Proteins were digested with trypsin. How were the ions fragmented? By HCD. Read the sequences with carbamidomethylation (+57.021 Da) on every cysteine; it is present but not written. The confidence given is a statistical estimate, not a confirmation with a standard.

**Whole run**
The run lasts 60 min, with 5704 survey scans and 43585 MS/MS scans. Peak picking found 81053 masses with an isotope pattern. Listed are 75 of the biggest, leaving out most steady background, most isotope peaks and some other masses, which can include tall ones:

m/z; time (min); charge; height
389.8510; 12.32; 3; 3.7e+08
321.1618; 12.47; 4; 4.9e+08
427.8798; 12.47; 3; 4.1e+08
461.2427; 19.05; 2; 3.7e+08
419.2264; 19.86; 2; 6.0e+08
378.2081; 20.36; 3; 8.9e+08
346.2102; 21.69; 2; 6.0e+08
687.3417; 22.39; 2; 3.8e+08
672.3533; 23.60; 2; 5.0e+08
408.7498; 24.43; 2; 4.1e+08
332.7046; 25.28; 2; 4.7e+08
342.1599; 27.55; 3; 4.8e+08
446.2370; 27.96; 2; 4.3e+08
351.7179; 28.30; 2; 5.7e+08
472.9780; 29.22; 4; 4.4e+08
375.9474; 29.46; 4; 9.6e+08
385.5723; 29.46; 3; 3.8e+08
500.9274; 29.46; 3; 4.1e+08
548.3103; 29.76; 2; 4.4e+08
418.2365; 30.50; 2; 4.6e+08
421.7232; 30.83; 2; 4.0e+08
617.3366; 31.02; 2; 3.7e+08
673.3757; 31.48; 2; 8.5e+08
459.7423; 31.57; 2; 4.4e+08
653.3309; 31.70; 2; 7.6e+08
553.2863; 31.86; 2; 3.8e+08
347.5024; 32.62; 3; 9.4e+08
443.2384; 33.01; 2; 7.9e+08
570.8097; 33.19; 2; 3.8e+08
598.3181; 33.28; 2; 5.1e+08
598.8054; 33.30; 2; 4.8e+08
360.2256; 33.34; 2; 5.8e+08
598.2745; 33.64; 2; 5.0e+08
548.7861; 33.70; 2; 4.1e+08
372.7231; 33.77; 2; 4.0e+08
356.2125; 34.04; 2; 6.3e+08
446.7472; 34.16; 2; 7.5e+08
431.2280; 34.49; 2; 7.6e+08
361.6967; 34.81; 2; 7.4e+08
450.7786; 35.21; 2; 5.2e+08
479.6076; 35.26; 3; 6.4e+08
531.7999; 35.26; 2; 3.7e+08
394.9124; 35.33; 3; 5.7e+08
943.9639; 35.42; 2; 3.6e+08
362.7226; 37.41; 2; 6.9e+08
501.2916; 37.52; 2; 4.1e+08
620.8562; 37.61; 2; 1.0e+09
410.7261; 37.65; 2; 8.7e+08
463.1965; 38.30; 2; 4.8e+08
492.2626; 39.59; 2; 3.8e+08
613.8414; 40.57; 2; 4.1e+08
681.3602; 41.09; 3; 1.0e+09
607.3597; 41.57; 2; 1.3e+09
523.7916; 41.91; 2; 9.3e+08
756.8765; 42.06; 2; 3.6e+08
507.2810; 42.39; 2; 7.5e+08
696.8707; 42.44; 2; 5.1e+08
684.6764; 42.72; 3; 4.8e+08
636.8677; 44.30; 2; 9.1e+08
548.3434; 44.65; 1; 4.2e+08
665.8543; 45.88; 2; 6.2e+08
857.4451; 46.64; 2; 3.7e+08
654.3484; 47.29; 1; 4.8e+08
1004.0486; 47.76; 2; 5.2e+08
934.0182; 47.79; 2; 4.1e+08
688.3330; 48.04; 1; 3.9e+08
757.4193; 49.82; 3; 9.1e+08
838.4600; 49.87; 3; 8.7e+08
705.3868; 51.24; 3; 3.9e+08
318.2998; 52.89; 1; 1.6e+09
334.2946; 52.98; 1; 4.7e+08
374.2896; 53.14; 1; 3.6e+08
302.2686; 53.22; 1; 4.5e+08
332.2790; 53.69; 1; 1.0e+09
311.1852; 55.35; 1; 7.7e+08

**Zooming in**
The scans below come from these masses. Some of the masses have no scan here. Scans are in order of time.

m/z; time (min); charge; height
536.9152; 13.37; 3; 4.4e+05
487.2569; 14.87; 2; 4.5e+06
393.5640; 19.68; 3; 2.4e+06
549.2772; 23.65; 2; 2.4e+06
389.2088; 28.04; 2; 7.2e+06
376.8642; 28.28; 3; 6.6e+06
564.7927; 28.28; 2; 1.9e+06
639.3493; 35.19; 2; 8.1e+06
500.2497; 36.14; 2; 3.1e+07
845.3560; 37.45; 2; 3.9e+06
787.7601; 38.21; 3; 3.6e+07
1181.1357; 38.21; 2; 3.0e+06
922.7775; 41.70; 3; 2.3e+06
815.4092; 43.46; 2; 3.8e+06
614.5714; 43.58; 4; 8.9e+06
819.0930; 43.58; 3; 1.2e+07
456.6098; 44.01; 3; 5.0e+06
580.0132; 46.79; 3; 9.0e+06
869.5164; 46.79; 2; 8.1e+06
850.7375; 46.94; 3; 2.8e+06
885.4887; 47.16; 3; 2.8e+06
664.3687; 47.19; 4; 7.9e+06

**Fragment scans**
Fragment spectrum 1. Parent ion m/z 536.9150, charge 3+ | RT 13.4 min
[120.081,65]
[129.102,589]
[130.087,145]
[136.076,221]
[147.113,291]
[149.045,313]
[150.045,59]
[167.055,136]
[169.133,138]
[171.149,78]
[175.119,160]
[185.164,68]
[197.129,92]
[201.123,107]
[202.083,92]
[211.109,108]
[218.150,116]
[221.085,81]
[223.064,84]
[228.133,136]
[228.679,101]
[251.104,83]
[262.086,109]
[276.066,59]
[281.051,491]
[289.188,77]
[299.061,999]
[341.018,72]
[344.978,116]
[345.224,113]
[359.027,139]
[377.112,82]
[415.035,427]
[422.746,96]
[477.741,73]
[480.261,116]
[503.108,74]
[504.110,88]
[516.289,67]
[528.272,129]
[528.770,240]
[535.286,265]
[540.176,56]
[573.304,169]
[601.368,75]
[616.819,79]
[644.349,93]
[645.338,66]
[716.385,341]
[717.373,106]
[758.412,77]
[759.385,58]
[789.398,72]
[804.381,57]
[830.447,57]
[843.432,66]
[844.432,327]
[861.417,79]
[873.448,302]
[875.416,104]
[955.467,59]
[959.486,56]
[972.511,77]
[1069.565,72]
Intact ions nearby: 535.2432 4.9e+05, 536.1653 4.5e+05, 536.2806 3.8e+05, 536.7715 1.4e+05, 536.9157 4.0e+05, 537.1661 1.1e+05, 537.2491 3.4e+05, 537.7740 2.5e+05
Peak annotations:
- 129.10: y1-H2O+
- 130.09: y1-NH3+
- 136.08: immonium Y
- 147.11: y1+
- 262.09: b2+
- 377.11: b3+
- 535.29: y10++
- 540.18: b4+
- 573.30: y5+
- 616.82: y11++
- 758.41: y7+
- 873.45: y8+
- 972.51: y9+
- 1069.57: y10+
Interpretation: TCDYPVN[Deamidated]GKPNSQK
Assignment confidence: confident

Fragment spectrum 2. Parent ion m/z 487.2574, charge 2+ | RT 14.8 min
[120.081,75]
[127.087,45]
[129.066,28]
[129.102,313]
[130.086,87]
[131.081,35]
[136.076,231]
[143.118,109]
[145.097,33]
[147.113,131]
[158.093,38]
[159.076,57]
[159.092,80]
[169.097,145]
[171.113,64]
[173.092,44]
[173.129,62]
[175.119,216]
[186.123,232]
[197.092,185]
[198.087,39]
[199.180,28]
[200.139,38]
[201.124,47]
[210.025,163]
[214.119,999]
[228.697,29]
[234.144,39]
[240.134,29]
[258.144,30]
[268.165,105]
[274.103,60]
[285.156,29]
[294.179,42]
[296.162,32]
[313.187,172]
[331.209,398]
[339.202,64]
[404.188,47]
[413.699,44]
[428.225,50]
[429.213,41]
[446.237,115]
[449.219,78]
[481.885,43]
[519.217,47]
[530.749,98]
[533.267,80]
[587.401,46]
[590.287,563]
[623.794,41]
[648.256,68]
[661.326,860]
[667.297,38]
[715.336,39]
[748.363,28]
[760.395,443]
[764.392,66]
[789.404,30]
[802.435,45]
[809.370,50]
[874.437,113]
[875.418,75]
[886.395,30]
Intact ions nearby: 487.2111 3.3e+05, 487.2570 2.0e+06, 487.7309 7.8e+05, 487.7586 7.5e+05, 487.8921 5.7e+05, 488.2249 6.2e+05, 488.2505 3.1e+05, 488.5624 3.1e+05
Peak annotations:
- 129.07: AG internal
- 143.12: VA-CO internal
- 158.09: y1-NH3+
- 171.11: VA internal
- 175.12: y1+
- 186.12: a2+
- 197.09: b2-NH3+
- 214.12: b2+
- 285.16: NVA internal
- 296.16: b3-NH3+
- 313.19: b3+
- 331.21: y3+
- 428.23: y4-H2O+
- 429.21: y4-NH3+
- 446.24: y4+
- 533.27: y5+
- 590.29: y6+
- 661.33: y7+
- 760.40: y8+
- 874.44: y9+
Interpretation: VNVAGSN[Deamidated]GVR
Assignment confidence: confident

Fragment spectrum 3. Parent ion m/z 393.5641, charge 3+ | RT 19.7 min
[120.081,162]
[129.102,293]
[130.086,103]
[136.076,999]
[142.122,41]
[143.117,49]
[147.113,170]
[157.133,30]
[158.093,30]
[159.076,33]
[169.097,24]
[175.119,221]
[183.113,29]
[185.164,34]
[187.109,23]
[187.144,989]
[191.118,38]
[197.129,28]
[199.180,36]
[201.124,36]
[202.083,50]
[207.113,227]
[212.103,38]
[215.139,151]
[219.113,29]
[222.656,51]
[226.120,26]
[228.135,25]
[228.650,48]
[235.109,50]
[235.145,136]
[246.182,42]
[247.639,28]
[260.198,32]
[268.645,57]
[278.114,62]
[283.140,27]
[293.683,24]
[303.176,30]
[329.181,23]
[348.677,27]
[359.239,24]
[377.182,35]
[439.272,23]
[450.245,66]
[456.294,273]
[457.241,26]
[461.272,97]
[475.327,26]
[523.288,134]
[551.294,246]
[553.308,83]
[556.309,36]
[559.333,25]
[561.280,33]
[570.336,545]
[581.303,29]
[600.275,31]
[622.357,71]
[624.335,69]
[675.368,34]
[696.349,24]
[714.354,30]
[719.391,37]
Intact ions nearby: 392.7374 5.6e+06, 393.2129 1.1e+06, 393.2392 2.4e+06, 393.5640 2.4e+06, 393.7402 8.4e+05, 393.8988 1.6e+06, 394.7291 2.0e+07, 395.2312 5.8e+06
Peak annotations:
- 120.08: immonium F
- 129.10: y1-H2O+
- 130.09: y1-NH3+
- 147.11: y1+
- 183.11: b2-NH3+
- 293.68: y5-H2O++
- 475.33: y4+
- 719.39: y6+
Interpretation: KAFIDESLKK
Assignment confidence: doubtful

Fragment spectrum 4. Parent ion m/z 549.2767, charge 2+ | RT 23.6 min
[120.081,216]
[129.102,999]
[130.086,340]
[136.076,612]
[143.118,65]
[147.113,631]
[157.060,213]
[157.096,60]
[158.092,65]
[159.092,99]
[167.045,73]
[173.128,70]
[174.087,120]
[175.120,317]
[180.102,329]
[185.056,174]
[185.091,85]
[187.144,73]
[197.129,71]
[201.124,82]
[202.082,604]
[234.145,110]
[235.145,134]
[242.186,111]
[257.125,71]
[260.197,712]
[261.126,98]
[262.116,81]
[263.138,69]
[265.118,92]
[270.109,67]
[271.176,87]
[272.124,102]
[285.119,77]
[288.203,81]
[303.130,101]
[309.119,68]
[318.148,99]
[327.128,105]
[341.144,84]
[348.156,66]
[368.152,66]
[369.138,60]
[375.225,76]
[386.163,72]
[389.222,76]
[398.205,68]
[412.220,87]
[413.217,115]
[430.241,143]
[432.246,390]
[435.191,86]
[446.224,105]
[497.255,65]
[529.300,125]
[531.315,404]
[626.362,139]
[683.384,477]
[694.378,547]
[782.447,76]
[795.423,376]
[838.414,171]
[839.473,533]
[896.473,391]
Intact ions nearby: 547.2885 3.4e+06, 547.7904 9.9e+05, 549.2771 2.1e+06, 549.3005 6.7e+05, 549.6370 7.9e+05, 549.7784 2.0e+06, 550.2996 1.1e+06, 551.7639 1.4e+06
Peak annotations:
- 129.10: y1-H2O+
- 130.09: y1-NH3+
- 136.08: immonium Y
- 147.11: y1+
- 157.10: VG internal
- 174.09: a2+
- 185.06: b2-NH3+
- 202.08: b2+
- 235.15: YV-CO internal
- 242.19: y2-H2O+
- 260.20: y2+
- 263.14: YV internal
- 265.12: TY internal
- 272.12: VGD internal
- 285.12: b3-H2O+
- 303.13: b3+
- 375.23: y3+
- 386.16: b4-H2O+
- 432.25: y4+
- 435.19: YVGD internal
- 531.32: y5+
- 694.38: y6+
- 795.42: y7+
- 896.47: y8+
Interpretation: SNTTYVGDLK
Assignment confidence: confident

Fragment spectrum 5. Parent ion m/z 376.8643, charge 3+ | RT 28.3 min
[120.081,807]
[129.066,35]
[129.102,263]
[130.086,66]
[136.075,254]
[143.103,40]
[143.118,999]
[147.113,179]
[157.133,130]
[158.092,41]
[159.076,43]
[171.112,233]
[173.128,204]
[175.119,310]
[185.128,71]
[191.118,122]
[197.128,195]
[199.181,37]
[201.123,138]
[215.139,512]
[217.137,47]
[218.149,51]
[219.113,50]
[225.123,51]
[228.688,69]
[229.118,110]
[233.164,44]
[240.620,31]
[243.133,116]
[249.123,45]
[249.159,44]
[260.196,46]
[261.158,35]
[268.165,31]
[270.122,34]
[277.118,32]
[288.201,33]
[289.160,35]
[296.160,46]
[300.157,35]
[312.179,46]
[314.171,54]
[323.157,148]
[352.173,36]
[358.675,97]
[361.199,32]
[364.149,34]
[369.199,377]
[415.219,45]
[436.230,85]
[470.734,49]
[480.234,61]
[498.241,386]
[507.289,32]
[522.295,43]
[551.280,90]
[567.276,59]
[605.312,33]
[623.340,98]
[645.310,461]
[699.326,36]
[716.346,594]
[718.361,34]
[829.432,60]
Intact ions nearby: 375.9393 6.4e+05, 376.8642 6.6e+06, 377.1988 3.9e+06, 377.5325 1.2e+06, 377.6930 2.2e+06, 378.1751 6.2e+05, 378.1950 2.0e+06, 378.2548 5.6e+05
Peak annotations:
- 120.08: immonium F
- 143.12: a2+
- 157.13: LA-CO internal
- 158.09: y1-NH3+
- 171.11: b2+
- 175.12: y1+
- 185.13: LA internal
- 191.12: AF-CO internal
- 201.12: VE-CO internal
- 215.14: EL-CO internal
- 219.11: AF internal
- 225.12: EL-H2O internal
- 229.12: VE internal
- 240.62: y4-H2O++
- 243.13: EL internal
- 249.12: FE-CO internal
- 277.12: FE internal
- 296.16: ELA-H2O internal
- 300.16: b3+
- 312.18: y2+
- 314.17: ELA internal
- 323.16: y5++
- 352.17: y3-NH3+
- 358.68: y6++
- 369.20: y3+
- 415.22: y7++
- 470.73: y8-H2O++
- 480.23: y4-H2O+
- 498.24: y4+
- 645.31: y5+
- 699.33: y6-NH3+
- 716.35: y6+
- 829.43: y7+
Interpretation: AVELAFEGHR
Assignment confidence: confident

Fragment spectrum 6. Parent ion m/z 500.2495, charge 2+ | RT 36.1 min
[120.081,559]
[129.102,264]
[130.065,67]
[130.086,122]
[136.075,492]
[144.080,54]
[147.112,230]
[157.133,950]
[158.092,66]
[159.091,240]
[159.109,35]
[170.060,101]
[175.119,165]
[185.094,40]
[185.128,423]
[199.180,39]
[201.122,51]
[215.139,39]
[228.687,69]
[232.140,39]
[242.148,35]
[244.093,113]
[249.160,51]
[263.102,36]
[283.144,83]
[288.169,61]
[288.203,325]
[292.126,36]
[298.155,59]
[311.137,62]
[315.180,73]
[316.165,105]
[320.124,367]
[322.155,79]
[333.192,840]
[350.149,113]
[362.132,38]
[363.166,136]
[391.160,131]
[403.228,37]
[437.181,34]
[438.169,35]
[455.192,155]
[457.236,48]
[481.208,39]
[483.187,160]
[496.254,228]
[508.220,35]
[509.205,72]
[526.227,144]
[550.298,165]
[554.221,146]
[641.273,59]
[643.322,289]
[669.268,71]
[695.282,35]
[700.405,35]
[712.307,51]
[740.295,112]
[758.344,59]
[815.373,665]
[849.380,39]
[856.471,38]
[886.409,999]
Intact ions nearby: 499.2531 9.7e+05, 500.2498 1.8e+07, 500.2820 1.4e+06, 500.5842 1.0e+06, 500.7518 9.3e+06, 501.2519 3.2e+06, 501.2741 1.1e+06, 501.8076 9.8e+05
Peak annotations:
- 120.08: immonium F
- 129.10: y1-H2O+
- 130.09: y1-NH3+
- 136.08: immonium Y
- 147.11: y1+
- 157.13: a2+
- 159.09: immonium W
- 185.13: b2+
- 242.15: b3+
- 244.09: AGD internal
- 263.10: DF internal
- 283.14: FY-CO internal
- 311.14: FY internal
- 315.18: y2-H2O+
- 316.17: y2-NH3+
- 320.12: GDF internal
- 322.16: YW-CO internal
- 333.19: y2+
- 350.15: YW internal
- 391.16: AGDF internal
- 483.19: GDFY internal
- 496.25: y3+
- 643.32: y4+
- 758.34: y5+
- 815.37: y6+
- 886.41: y7+
Interpretation: IAGDFYWK
Assignment confidence: confident

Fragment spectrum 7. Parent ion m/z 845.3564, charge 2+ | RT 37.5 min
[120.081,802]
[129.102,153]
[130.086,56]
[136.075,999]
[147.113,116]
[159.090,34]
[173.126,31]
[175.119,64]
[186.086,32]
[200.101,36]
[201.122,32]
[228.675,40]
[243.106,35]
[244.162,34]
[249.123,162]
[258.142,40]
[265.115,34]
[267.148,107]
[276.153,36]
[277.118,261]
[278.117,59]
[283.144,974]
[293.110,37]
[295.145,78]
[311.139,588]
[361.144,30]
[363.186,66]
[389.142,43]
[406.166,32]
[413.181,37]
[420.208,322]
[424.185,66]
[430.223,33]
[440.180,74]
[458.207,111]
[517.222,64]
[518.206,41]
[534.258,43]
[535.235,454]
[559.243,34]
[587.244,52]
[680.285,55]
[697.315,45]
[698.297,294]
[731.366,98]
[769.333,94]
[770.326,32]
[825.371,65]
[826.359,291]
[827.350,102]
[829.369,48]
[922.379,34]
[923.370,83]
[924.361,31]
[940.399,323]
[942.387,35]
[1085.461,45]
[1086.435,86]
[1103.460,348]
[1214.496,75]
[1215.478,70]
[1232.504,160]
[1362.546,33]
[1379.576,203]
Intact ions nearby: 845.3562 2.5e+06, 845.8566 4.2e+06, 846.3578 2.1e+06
Peak annotations:
- 120.08: immonium F
- 129.10: y1-H2O+
- 130.09: y1-NH3+
- 136.08: immonium Y
- 147.11: y1+
- 243.11: NGA internal
- 249.12: FE-CO internal
- 258.14: y2-H2O+
- 267.15: FF-CO internal
- 276.15: y2+
- 277.12: FE internal
- 283.14: a2+
- 293.11: EY internal
- 295.15: FF internal
- 311.14: b2+
- 363.19: y3+
- 420.21: y4+
- 424.19: FFE internal
- 440.18: FEY internal
- 458.21: b3+
- 517.22: y5-H2O+
- 518.21: y5-NH3+
- 535.24: y5+
- 587.24: b4+
- 680.29: y6-H2O+
- 698.30: y6+
- 769.33: y7+
- 826.36: y8+
- 922.38: y9-H2O+
- 923.37: y9-NH3+
- 940.40: y9+
- 1085.46: y10-H2O+
- 1086.44: y10-NH3+
- 1103.46: y10+
- 1214.50: y11-H2O+
- 1215.48: y11-NH3+
- 1232.50: y11+
- 1362.55: y12-NH3+
- 1379.58: y12+
Interpretation: YFFEYNGAYN[Deamidated]GSEK
Assignment confidence: confident

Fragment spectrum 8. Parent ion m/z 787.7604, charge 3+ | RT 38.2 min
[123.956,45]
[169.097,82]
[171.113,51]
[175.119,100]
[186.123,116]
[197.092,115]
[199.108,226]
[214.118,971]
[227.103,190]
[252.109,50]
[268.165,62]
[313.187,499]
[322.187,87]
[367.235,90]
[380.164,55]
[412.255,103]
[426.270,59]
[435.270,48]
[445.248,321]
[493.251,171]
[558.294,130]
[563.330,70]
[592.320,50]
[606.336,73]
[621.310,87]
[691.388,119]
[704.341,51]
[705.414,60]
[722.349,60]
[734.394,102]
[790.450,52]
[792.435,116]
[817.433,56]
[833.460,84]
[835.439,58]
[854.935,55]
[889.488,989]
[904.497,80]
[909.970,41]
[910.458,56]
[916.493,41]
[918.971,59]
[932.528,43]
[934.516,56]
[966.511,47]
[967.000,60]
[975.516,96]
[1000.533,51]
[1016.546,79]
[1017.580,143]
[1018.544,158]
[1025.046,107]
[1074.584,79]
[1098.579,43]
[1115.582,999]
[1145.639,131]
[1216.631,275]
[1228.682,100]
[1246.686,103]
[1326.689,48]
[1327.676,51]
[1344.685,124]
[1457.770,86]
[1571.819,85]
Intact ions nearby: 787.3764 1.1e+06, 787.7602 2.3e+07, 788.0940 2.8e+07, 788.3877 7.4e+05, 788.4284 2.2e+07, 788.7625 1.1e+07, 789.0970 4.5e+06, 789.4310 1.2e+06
Peak annotations:
- 171.11: LG internal
- 175.12: y1+
- 186.12: a2+
- 197.09: b2-NH3+
- 199.11: TP internal
- 214.12: b2+
- 227.10: PE internal
- 252.11: HN internal
- 313.19: b3+
- 322.19: y2+
- 380.16: GAHN internal
- 412.26: b4+
- 426.27: NVVL internal
- 435.27: y3+
- 445.25: y7++
- 493.25: HNLQ internal
- 558.29: y9++
- 563.33: y4+
- 691.39: y5+
- 790.45: b8+
- 792.44: y6+
- 854.94: y14++
- 889.49: y7+
- 904.50: b9+
- 909.97: y16-H2O++
- 910.46: y16-NH3++
- 918.97: y16++
- 966.51: y17-H2O++
- 967.00: y17-NH3++
- 975.52: y17++
- 1017.58: b10+
- 1025.05: y18++
- 1074.58: y19++
- 1115.58: y9+
- 1145.64: b11+
- 1216.63: y10+
- 1228.68: b12-H2O+
- 1246.69: b12+
- 1326.69: y11-H2O+
- 1344.69: y11+
- 1457.77: y12+
- 1571.82: y13+
Interpretation: VNVVLGAHNLQTPEPTQQIFR
Assignment confidence: confident

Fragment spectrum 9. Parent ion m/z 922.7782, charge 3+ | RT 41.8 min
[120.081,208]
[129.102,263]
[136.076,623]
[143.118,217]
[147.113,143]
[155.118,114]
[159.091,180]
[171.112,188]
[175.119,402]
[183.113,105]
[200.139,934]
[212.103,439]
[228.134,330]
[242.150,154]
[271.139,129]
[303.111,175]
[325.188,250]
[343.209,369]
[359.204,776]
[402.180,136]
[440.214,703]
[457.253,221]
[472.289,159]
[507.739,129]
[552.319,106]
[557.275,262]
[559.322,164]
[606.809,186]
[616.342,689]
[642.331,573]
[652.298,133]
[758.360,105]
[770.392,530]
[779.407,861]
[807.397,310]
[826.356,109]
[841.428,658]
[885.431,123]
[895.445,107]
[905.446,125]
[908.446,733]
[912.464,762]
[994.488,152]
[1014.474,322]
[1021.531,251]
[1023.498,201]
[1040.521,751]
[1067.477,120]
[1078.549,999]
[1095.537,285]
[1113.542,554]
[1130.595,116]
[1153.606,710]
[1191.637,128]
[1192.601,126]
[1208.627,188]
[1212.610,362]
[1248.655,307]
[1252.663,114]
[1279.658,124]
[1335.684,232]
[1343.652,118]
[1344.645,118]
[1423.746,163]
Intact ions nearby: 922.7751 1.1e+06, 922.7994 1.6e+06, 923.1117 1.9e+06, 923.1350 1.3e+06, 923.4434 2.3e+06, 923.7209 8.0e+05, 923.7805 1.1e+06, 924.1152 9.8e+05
Peak annotations:
- 136.08: immonium Y
- 175.12: y1+
- 200.14: a2+
- 228.13: b2+
- 325.19: b3+
- 359.20: y3+
- 440.21: PNID internal
- 472.29: y4+
- 552.32: b5+
- 559.32: y5+
- 616.34: y6+
- 652.30: PNIDPD internal
- 779.41: y7+
- 908.45: y8+
- 1021.53: y9+
- 1078.55: y10+
- 1191.64: y11+
- 1248.66: y12+
- 1335.68: y13+
Interpretation: NIPNIDPDSSYNTSGLGLEYGSLPSR
Assignment confidence: confident

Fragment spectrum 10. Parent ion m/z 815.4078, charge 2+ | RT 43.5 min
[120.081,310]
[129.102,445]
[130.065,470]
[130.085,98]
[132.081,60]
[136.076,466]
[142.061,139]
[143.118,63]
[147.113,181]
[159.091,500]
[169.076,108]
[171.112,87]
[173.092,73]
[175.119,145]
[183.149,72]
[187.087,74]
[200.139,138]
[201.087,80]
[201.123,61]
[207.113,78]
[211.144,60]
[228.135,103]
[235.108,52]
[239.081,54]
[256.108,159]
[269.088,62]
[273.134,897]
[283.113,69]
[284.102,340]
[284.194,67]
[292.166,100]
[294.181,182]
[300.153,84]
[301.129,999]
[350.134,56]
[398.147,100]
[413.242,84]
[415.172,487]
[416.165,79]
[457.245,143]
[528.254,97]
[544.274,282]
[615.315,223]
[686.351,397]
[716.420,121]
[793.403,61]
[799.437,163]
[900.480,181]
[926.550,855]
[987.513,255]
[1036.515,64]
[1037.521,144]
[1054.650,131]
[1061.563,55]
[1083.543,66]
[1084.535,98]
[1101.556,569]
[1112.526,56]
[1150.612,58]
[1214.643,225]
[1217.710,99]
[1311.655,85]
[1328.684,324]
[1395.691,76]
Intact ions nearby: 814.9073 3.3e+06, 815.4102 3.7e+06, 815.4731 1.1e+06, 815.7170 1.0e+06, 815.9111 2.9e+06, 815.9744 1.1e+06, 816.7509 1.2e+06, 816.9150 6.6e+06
Peak annotations:
- 120.08: immonium F
- 129.10: y1-H2O+
- 130.09: y1-NH3+
- 136.08: immonium Y
- 147.11: y1+
- 159.09: immonium W
- 200.14: NI-CO internal
- 228.14: NI internal
- 273.13: a2+
- 284.10: b2-NH3+
- 294.18: y2+
- 301.13: b2+
- 398.15: b3-NH3+
- 415.17: b3+
- 457.25: y3+
- 528.25: b4+
- 544.27: y4+
- 615.32: y5+
- 686.35: y6+
- 799.44: y7+
- 900.48: y8+
- 987.51: y9+
- 1083.54: y10-H2O+
- 1084.54: y10-NH3+
- 1101.56: y10+
- 1214.64: y11+
- 1311.66: y12-NH3+
- 1328.68: y12+
Interpretation: NWNINSTIAASYFK via the M+1 peak
Assignment confidence: confident

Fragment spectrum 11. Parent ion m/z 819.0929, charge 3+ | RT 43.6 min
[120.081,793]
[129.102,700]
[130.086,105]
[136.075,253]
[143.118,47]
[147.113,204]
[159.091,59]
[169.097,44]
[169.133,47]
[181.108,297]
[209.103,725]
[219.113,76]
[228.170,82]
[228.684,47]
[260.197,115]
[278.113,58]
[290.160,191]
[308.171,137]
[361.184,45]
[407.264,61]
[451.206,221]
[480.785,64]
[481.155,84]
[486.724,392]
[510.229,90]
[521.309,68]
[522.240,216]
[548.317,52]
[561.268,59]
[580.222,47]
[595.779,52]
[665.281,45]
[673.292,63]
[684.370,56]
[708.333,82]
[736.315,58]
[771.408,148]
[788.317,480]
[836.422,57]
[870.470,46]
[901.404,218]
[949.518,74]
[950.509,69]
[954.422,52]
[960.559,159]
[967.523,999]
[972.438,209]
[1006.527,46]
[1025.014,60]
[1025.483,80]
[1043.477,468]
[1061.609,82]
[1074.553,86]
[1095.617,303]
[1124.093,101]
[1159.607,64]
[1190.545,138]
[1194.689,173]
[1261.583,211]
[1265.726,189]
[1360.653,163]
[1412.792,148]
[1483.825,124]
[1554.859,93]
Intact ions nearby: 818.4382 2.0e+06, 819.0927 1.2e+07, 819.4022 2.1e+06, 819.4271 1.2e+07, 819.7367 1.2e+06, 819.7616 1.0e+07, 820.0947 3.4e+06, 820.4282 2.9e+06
Peak annotations:
- 120.08: immonium F
- 129.10: y1-H2O+
- 130.09: y1-NH3+
- 136.08: immonium Y
- 147.11: y1+
- 181.11: a2+
- 209.10: b2+
- 219.11: AF internal
- 228.17: VK internal
- 260.20: y2+
- 278.11: YN internal
- 290.16: b3-H2O+
- 308.17: b3+
- 361.18: AAFA internal
- 407.26: y3+
- 451.21: b8++
- 481.16: SDYD internal
- 486.72: b9++
- 510.23: b5+
- 521.31: y4+
- 522.24: b10++
- 548.32: y9++
- 561.27: PVSYN internal
- 595.78: b11++
- 673.29: b6+
- 684.37: y5+
- 708.33: PVSYNF internal
- 771.41: y6+
- 788.32: b7+
- 870.47: y7+
- 901.40: b8+
- 949.52: y8-H2O+
- 954.42: b9-H2O+
- 967.52: y8+
- 972.44: b9+
- 1025.01: b19++
- 1043.48: b10+
- 1074.55: y19++
- 1095.62: y9+
- 1124.09: y20++
- 1159.61: y21++
- 1190.55: b11+
- 1194.69: y10+
- 1261.58: b12+
- 1265.73: y11+
- 1360.65: b13+
- 1412.79: y12+
- 1483.83: y13+
- 1554.86: y14+
Interpretation: HAVSDYDIAAFAVKPVSYNFLK
Assignment confidence: confident

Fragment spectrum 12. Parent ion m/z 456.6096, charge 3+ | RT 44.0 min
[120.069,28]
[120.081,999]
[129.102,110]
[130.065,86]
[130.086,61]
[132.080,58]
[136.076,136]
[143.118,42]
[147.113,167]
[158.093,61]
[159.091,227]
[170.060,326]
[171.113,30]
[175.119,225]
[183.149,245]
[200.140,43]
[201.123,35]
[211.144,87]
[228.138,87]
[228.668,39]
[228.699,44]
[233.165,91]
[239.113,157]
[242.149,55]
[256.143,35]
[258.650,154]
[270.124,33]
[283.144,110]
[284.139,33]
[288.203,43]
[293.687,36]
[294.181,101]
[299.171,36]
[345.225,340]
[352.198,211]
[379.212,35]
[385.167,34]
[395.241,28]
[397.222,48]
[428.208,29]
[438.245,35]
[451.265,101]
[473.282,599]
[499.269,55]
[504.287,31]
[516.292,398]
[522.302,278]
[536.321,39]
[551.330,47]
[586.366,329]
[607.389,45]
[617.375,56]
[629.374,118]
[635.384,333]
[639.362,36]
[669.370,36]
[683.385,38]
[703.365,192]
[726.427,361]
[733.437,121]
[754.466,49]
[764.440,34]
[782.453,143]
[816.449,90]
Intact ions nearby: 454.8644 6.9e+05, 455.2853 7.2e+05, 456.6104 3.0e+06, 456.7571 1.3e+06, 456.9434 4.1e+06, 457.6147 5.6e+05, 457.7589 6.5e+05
Peak annotations:
- 120.08: immonium F
- 143.12: VA-CO internal
- 158.09: y1-NH3+
- 171.11: VA internal
- 175.12: y1+
- 239.11: b2+
- 242.15: LQ internal
- 288.20: y2+
- 293.69: y5++
- 299.17: LQG internal
- 345.23: y3+
- 352.20: b3+
- 451.27: b4+
- 473.28: y4+
- 504.29: b5-H2O+
- 522.30: b5+
- 586.37: y5+
- 607.39: a6+
- 617.38: b6-H2O+
- 635.38: b6+
- 733.44: y6+
- 764.44: b7-H2O+
- 782.45: b7+
Interpretation: THLVALFLQGIR
Assignment confidence: confident

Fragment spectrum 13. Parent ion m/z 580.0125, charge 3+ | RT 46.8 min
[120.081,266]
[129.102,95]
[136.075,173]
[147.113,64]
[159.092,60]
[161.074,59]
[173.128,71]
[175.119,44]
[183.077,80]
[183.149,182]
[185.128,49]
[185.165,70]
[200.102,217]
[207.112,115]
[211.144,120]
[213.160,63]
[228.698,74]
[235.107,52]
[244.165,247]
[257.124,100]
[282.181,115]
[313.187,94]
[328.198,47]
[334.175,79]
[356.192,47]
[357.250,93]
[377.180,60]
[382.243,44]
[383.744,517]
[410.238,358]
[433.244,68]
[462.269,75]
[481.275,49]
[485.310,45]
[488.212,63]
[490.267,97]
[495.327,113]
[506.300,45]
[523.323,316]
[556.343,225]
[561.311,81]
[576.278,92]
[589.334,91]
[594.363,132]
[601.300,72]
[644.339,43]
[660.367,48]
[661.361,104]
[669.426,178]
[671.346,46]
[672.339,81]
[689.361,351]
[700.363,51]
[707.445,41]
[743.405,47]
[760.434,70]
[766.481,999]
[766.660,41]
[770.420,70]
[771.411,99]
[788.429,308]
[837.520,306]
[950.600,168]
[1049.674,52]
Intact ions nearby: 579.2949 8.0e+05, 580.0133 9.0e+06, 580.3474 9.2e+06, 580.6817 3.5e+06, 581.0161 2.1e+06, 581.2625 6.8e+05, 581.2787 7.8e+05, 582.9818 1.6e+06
Peak annotations:
- 129.10: y1-H2O+
- 136.08: immonium Y
- 147.11: y1+
- 183.08: b2-NH3+
- 183.15: PL-CO internal
- 185.13: IA internal
- 185.17: LV-CO internal
- 200.10: b2+
- 211.14: PL internal
- 213.16: LV internal
- 244.17: y2+
- 257.12: b3+
- 282.18: IAP internal
- 313.19: LAQ internal
- 328.20: a4+
- 334.18: YGL internal
- 356.19: b4+
- 357.25: y3+
- 377.18: GVYG internal
- 383.74: y7++
- 410.24: PLAQ internal
- 433.24: VYGL internal
- 485.31: y4+
- 523.32: PLAQL internal
- 556.34: y5+
- 576.28: b6+
- 661.36: a7+
- 669.43: y6+
- 671.35: b7-H2O+
- 672.34: b7-NH3+
- 689.36: b7+
- 760.43: a8+
- 766.48: y7+
- 770.42: b8-H2O+
- 788.43: b8+
- 837.52: y8+
- 950.60: y9+
- 1049.67: y10+
Interpretation: AQGVYGLVIAPLAQLPK
Assignment confidence: confident

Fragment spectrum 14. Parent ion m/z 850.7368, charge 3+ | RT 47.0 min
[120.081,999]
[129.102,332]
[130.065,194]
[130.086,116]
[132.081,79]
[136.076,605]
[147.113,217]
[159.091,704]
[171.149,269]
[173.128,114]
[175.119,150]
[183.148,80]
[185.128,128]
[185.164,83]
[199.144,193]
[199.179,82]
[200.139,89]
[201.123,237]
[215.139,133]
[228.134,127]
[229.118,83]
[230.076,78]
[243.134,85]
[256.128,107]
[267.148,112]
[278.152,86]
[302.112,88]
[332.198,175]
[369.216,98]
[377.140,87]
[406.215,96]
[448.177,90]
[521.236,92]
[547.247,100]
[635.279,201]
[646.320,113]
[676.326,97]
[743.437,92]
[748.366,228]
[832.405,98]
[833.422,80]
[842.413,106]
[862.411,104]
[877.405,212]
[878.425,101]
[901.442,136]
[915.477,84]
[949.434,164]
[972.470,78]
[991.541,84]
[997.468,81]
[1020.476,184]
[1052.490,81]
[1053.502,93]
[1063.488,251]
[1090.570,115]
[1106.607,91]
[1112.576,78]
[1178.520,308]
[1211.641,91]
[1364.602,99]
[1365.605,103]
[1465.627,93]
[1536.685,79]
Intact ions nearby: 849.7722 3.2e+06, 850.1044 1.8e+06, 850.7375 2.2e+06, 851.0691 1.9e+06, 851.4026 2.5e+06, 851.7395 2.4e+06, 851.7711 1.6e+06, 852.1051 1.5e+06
Peak annotations:
- 120.08: immonium F
- 129.10: y1-H2O+
- 130.09: y1-NH3+
- 147.11: y1+
- 159.09: immonium W
- 171.15: a2+
- 185.13: AI internal
- 199.14: b2+
- 200.14: IN-CO internal
- 215.14: EI-CO internal
- 228.13: IN internal
- 230.08: ND internal
- 243.13: EI internal
- 256.13: APS internal
- 278.15: y2+
- 302.11: WD internal
- 369.22: PSAI internal
- 406.22: y3+
- 521.24: y4+
- 635.28: y5+
- 646.32: b6+
- 748.37: y6+
- 877.41: y7+
- 901.44: b9+
- 1053.50: y18-NH3++
- 1063.49: y8+
- 1178.52: y9+
- 1364.60: y10+
- 1365.61: y10+ iso1
- 1465.63: y11+
- 1536.69: y12+
Interpretation: VVNDFAPSAIATWDWEINDQMK
Assignment confidence: confident

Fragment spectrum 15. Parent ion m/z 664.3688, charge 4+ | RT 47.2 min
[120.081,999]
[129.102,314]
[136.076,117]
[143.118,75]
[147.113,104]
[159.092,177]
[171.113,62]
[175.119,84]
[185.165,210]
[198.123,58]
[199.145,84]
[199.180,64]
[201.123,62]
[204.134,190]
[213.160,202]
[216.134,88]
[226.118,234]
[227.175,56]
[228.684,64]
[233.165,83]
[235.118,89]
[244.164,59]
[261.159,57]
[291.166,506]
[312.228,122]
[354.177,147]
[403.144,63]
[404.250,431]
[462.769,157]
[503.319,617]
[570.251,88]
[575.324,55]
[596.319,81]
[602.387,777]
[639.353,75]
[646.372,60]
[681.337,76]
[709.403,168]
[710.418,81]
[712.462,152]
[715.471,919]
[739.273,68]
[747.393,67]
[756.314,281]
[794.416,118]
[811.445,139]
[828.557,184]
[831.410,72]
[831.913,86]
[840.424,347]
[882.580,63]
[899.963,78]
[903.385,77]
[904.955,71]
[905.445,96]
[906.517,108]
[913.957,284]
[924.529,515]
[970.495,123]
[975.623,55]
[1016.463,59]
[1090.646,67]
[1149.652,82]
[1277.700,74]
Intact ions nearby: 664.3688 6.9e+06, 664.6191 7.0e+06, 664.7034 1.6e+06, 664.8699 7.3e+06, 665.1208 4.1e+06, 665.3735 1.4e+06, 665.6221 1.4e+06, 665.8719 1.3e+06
Peak annotations:
- 120.08: immonium F
- 129.10: y1-H2O+
- 147.11: y1+
- 185.17: LV-CO internal
- 198.12: b2-H2O+
- 199.15: VV internal
- 199.18: IL-CO internal
- 201.12: LS internal
- 204.13: y2+
- 213.16: LV internal
- 216.13: b2+
- 226.12: PQ internal
- 227.18: IL internal
- 233.17: IF-CO internal
- 235.12: PH internal
- 261.16: IF internal
- 291.17: y3+
- 312.23: LVV internal
- 354.18: PQQ internal
- 403.14: TDAD internal
- 404.25: y4+
- 462.77: b8++
- 503.32: y5+
- 570.25: PQQTD internal
- 575.32: b10++
- 596.32: PHTIF internal
- 602.39: y6+
- 639.35: b11++
- 646.37: b6-H2O+
- 709.40: PHTIFL internal
- 715.47: y7+
- 747.39: b13++
- 794.42: b7-NH3+
- 811.45: b7+
- 828.56: y8+
- 831.41: b15-H2O++
- 831.91: b15-NH3++
- 840.42: b15++
- 904.96: b16-H2O++
- 905.45: b16-NH3++
- 906.52: b8-H2O+
- 913.96: b16++
- 924.53: b8+
- 970.50: b17++
- 975.62: y9+
- 1090.65: y10+
- 1277.70: b11+
Interpretation: SKPHTIFLPQQTDADFILVVLSGK
Assignment confidence: confident

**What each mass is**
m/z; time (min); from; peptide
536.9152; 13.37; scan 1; TCDYPVN[Deamidated]GKPNSQK
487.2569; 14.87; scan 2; VNVAGSN[Deamidated]GVR
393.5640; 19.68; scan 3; KAFIDESLKK (only a guess)
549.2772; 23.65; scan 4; SNTTYVGDLK
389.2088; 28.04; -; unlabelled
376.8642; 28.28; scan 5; AVELAFEGHR
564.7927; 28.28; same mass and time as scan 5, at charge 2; AVELAFEGHR
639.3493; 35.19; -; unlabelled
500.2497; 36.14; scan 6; IAGDFYWK
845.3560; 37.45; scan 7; YFFEYNGAYN[Deamidated]GSEK
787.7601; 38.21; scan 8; VNVVLGAHNLQTPEPTQQIFR
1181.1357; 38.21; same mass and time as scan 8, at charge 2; VNVVLGAHNLQTPEPTQQIFR
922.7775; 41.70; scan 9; NIPNIDPDSSYNTSGLGLEYGSLPSR
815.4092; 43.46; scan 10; NWNINSTIAASYFK via the M+1 peak
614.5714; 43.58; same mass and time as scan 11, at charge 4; HAVSDYDIAAFAVKPVSYNFLK
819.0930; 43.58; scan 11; HAVSDYDIAAFAVKPVSYNFLK
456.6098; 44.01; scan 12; THLVALFLQGIR
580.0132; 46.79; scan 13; AQGVYGLVIAPLAQLPK
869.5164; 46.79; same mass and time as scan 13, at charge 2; AQGVYGLVIAPLAQLPK
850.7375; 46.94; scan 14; VVNDFAPSAIATWDWEINDQMK
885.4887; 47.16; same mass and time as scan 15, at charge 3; SKPHTIFLPQQTDADFILVVLSGK
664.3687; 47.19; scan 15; SKPHTIFLPQQTDADFILVVLSGK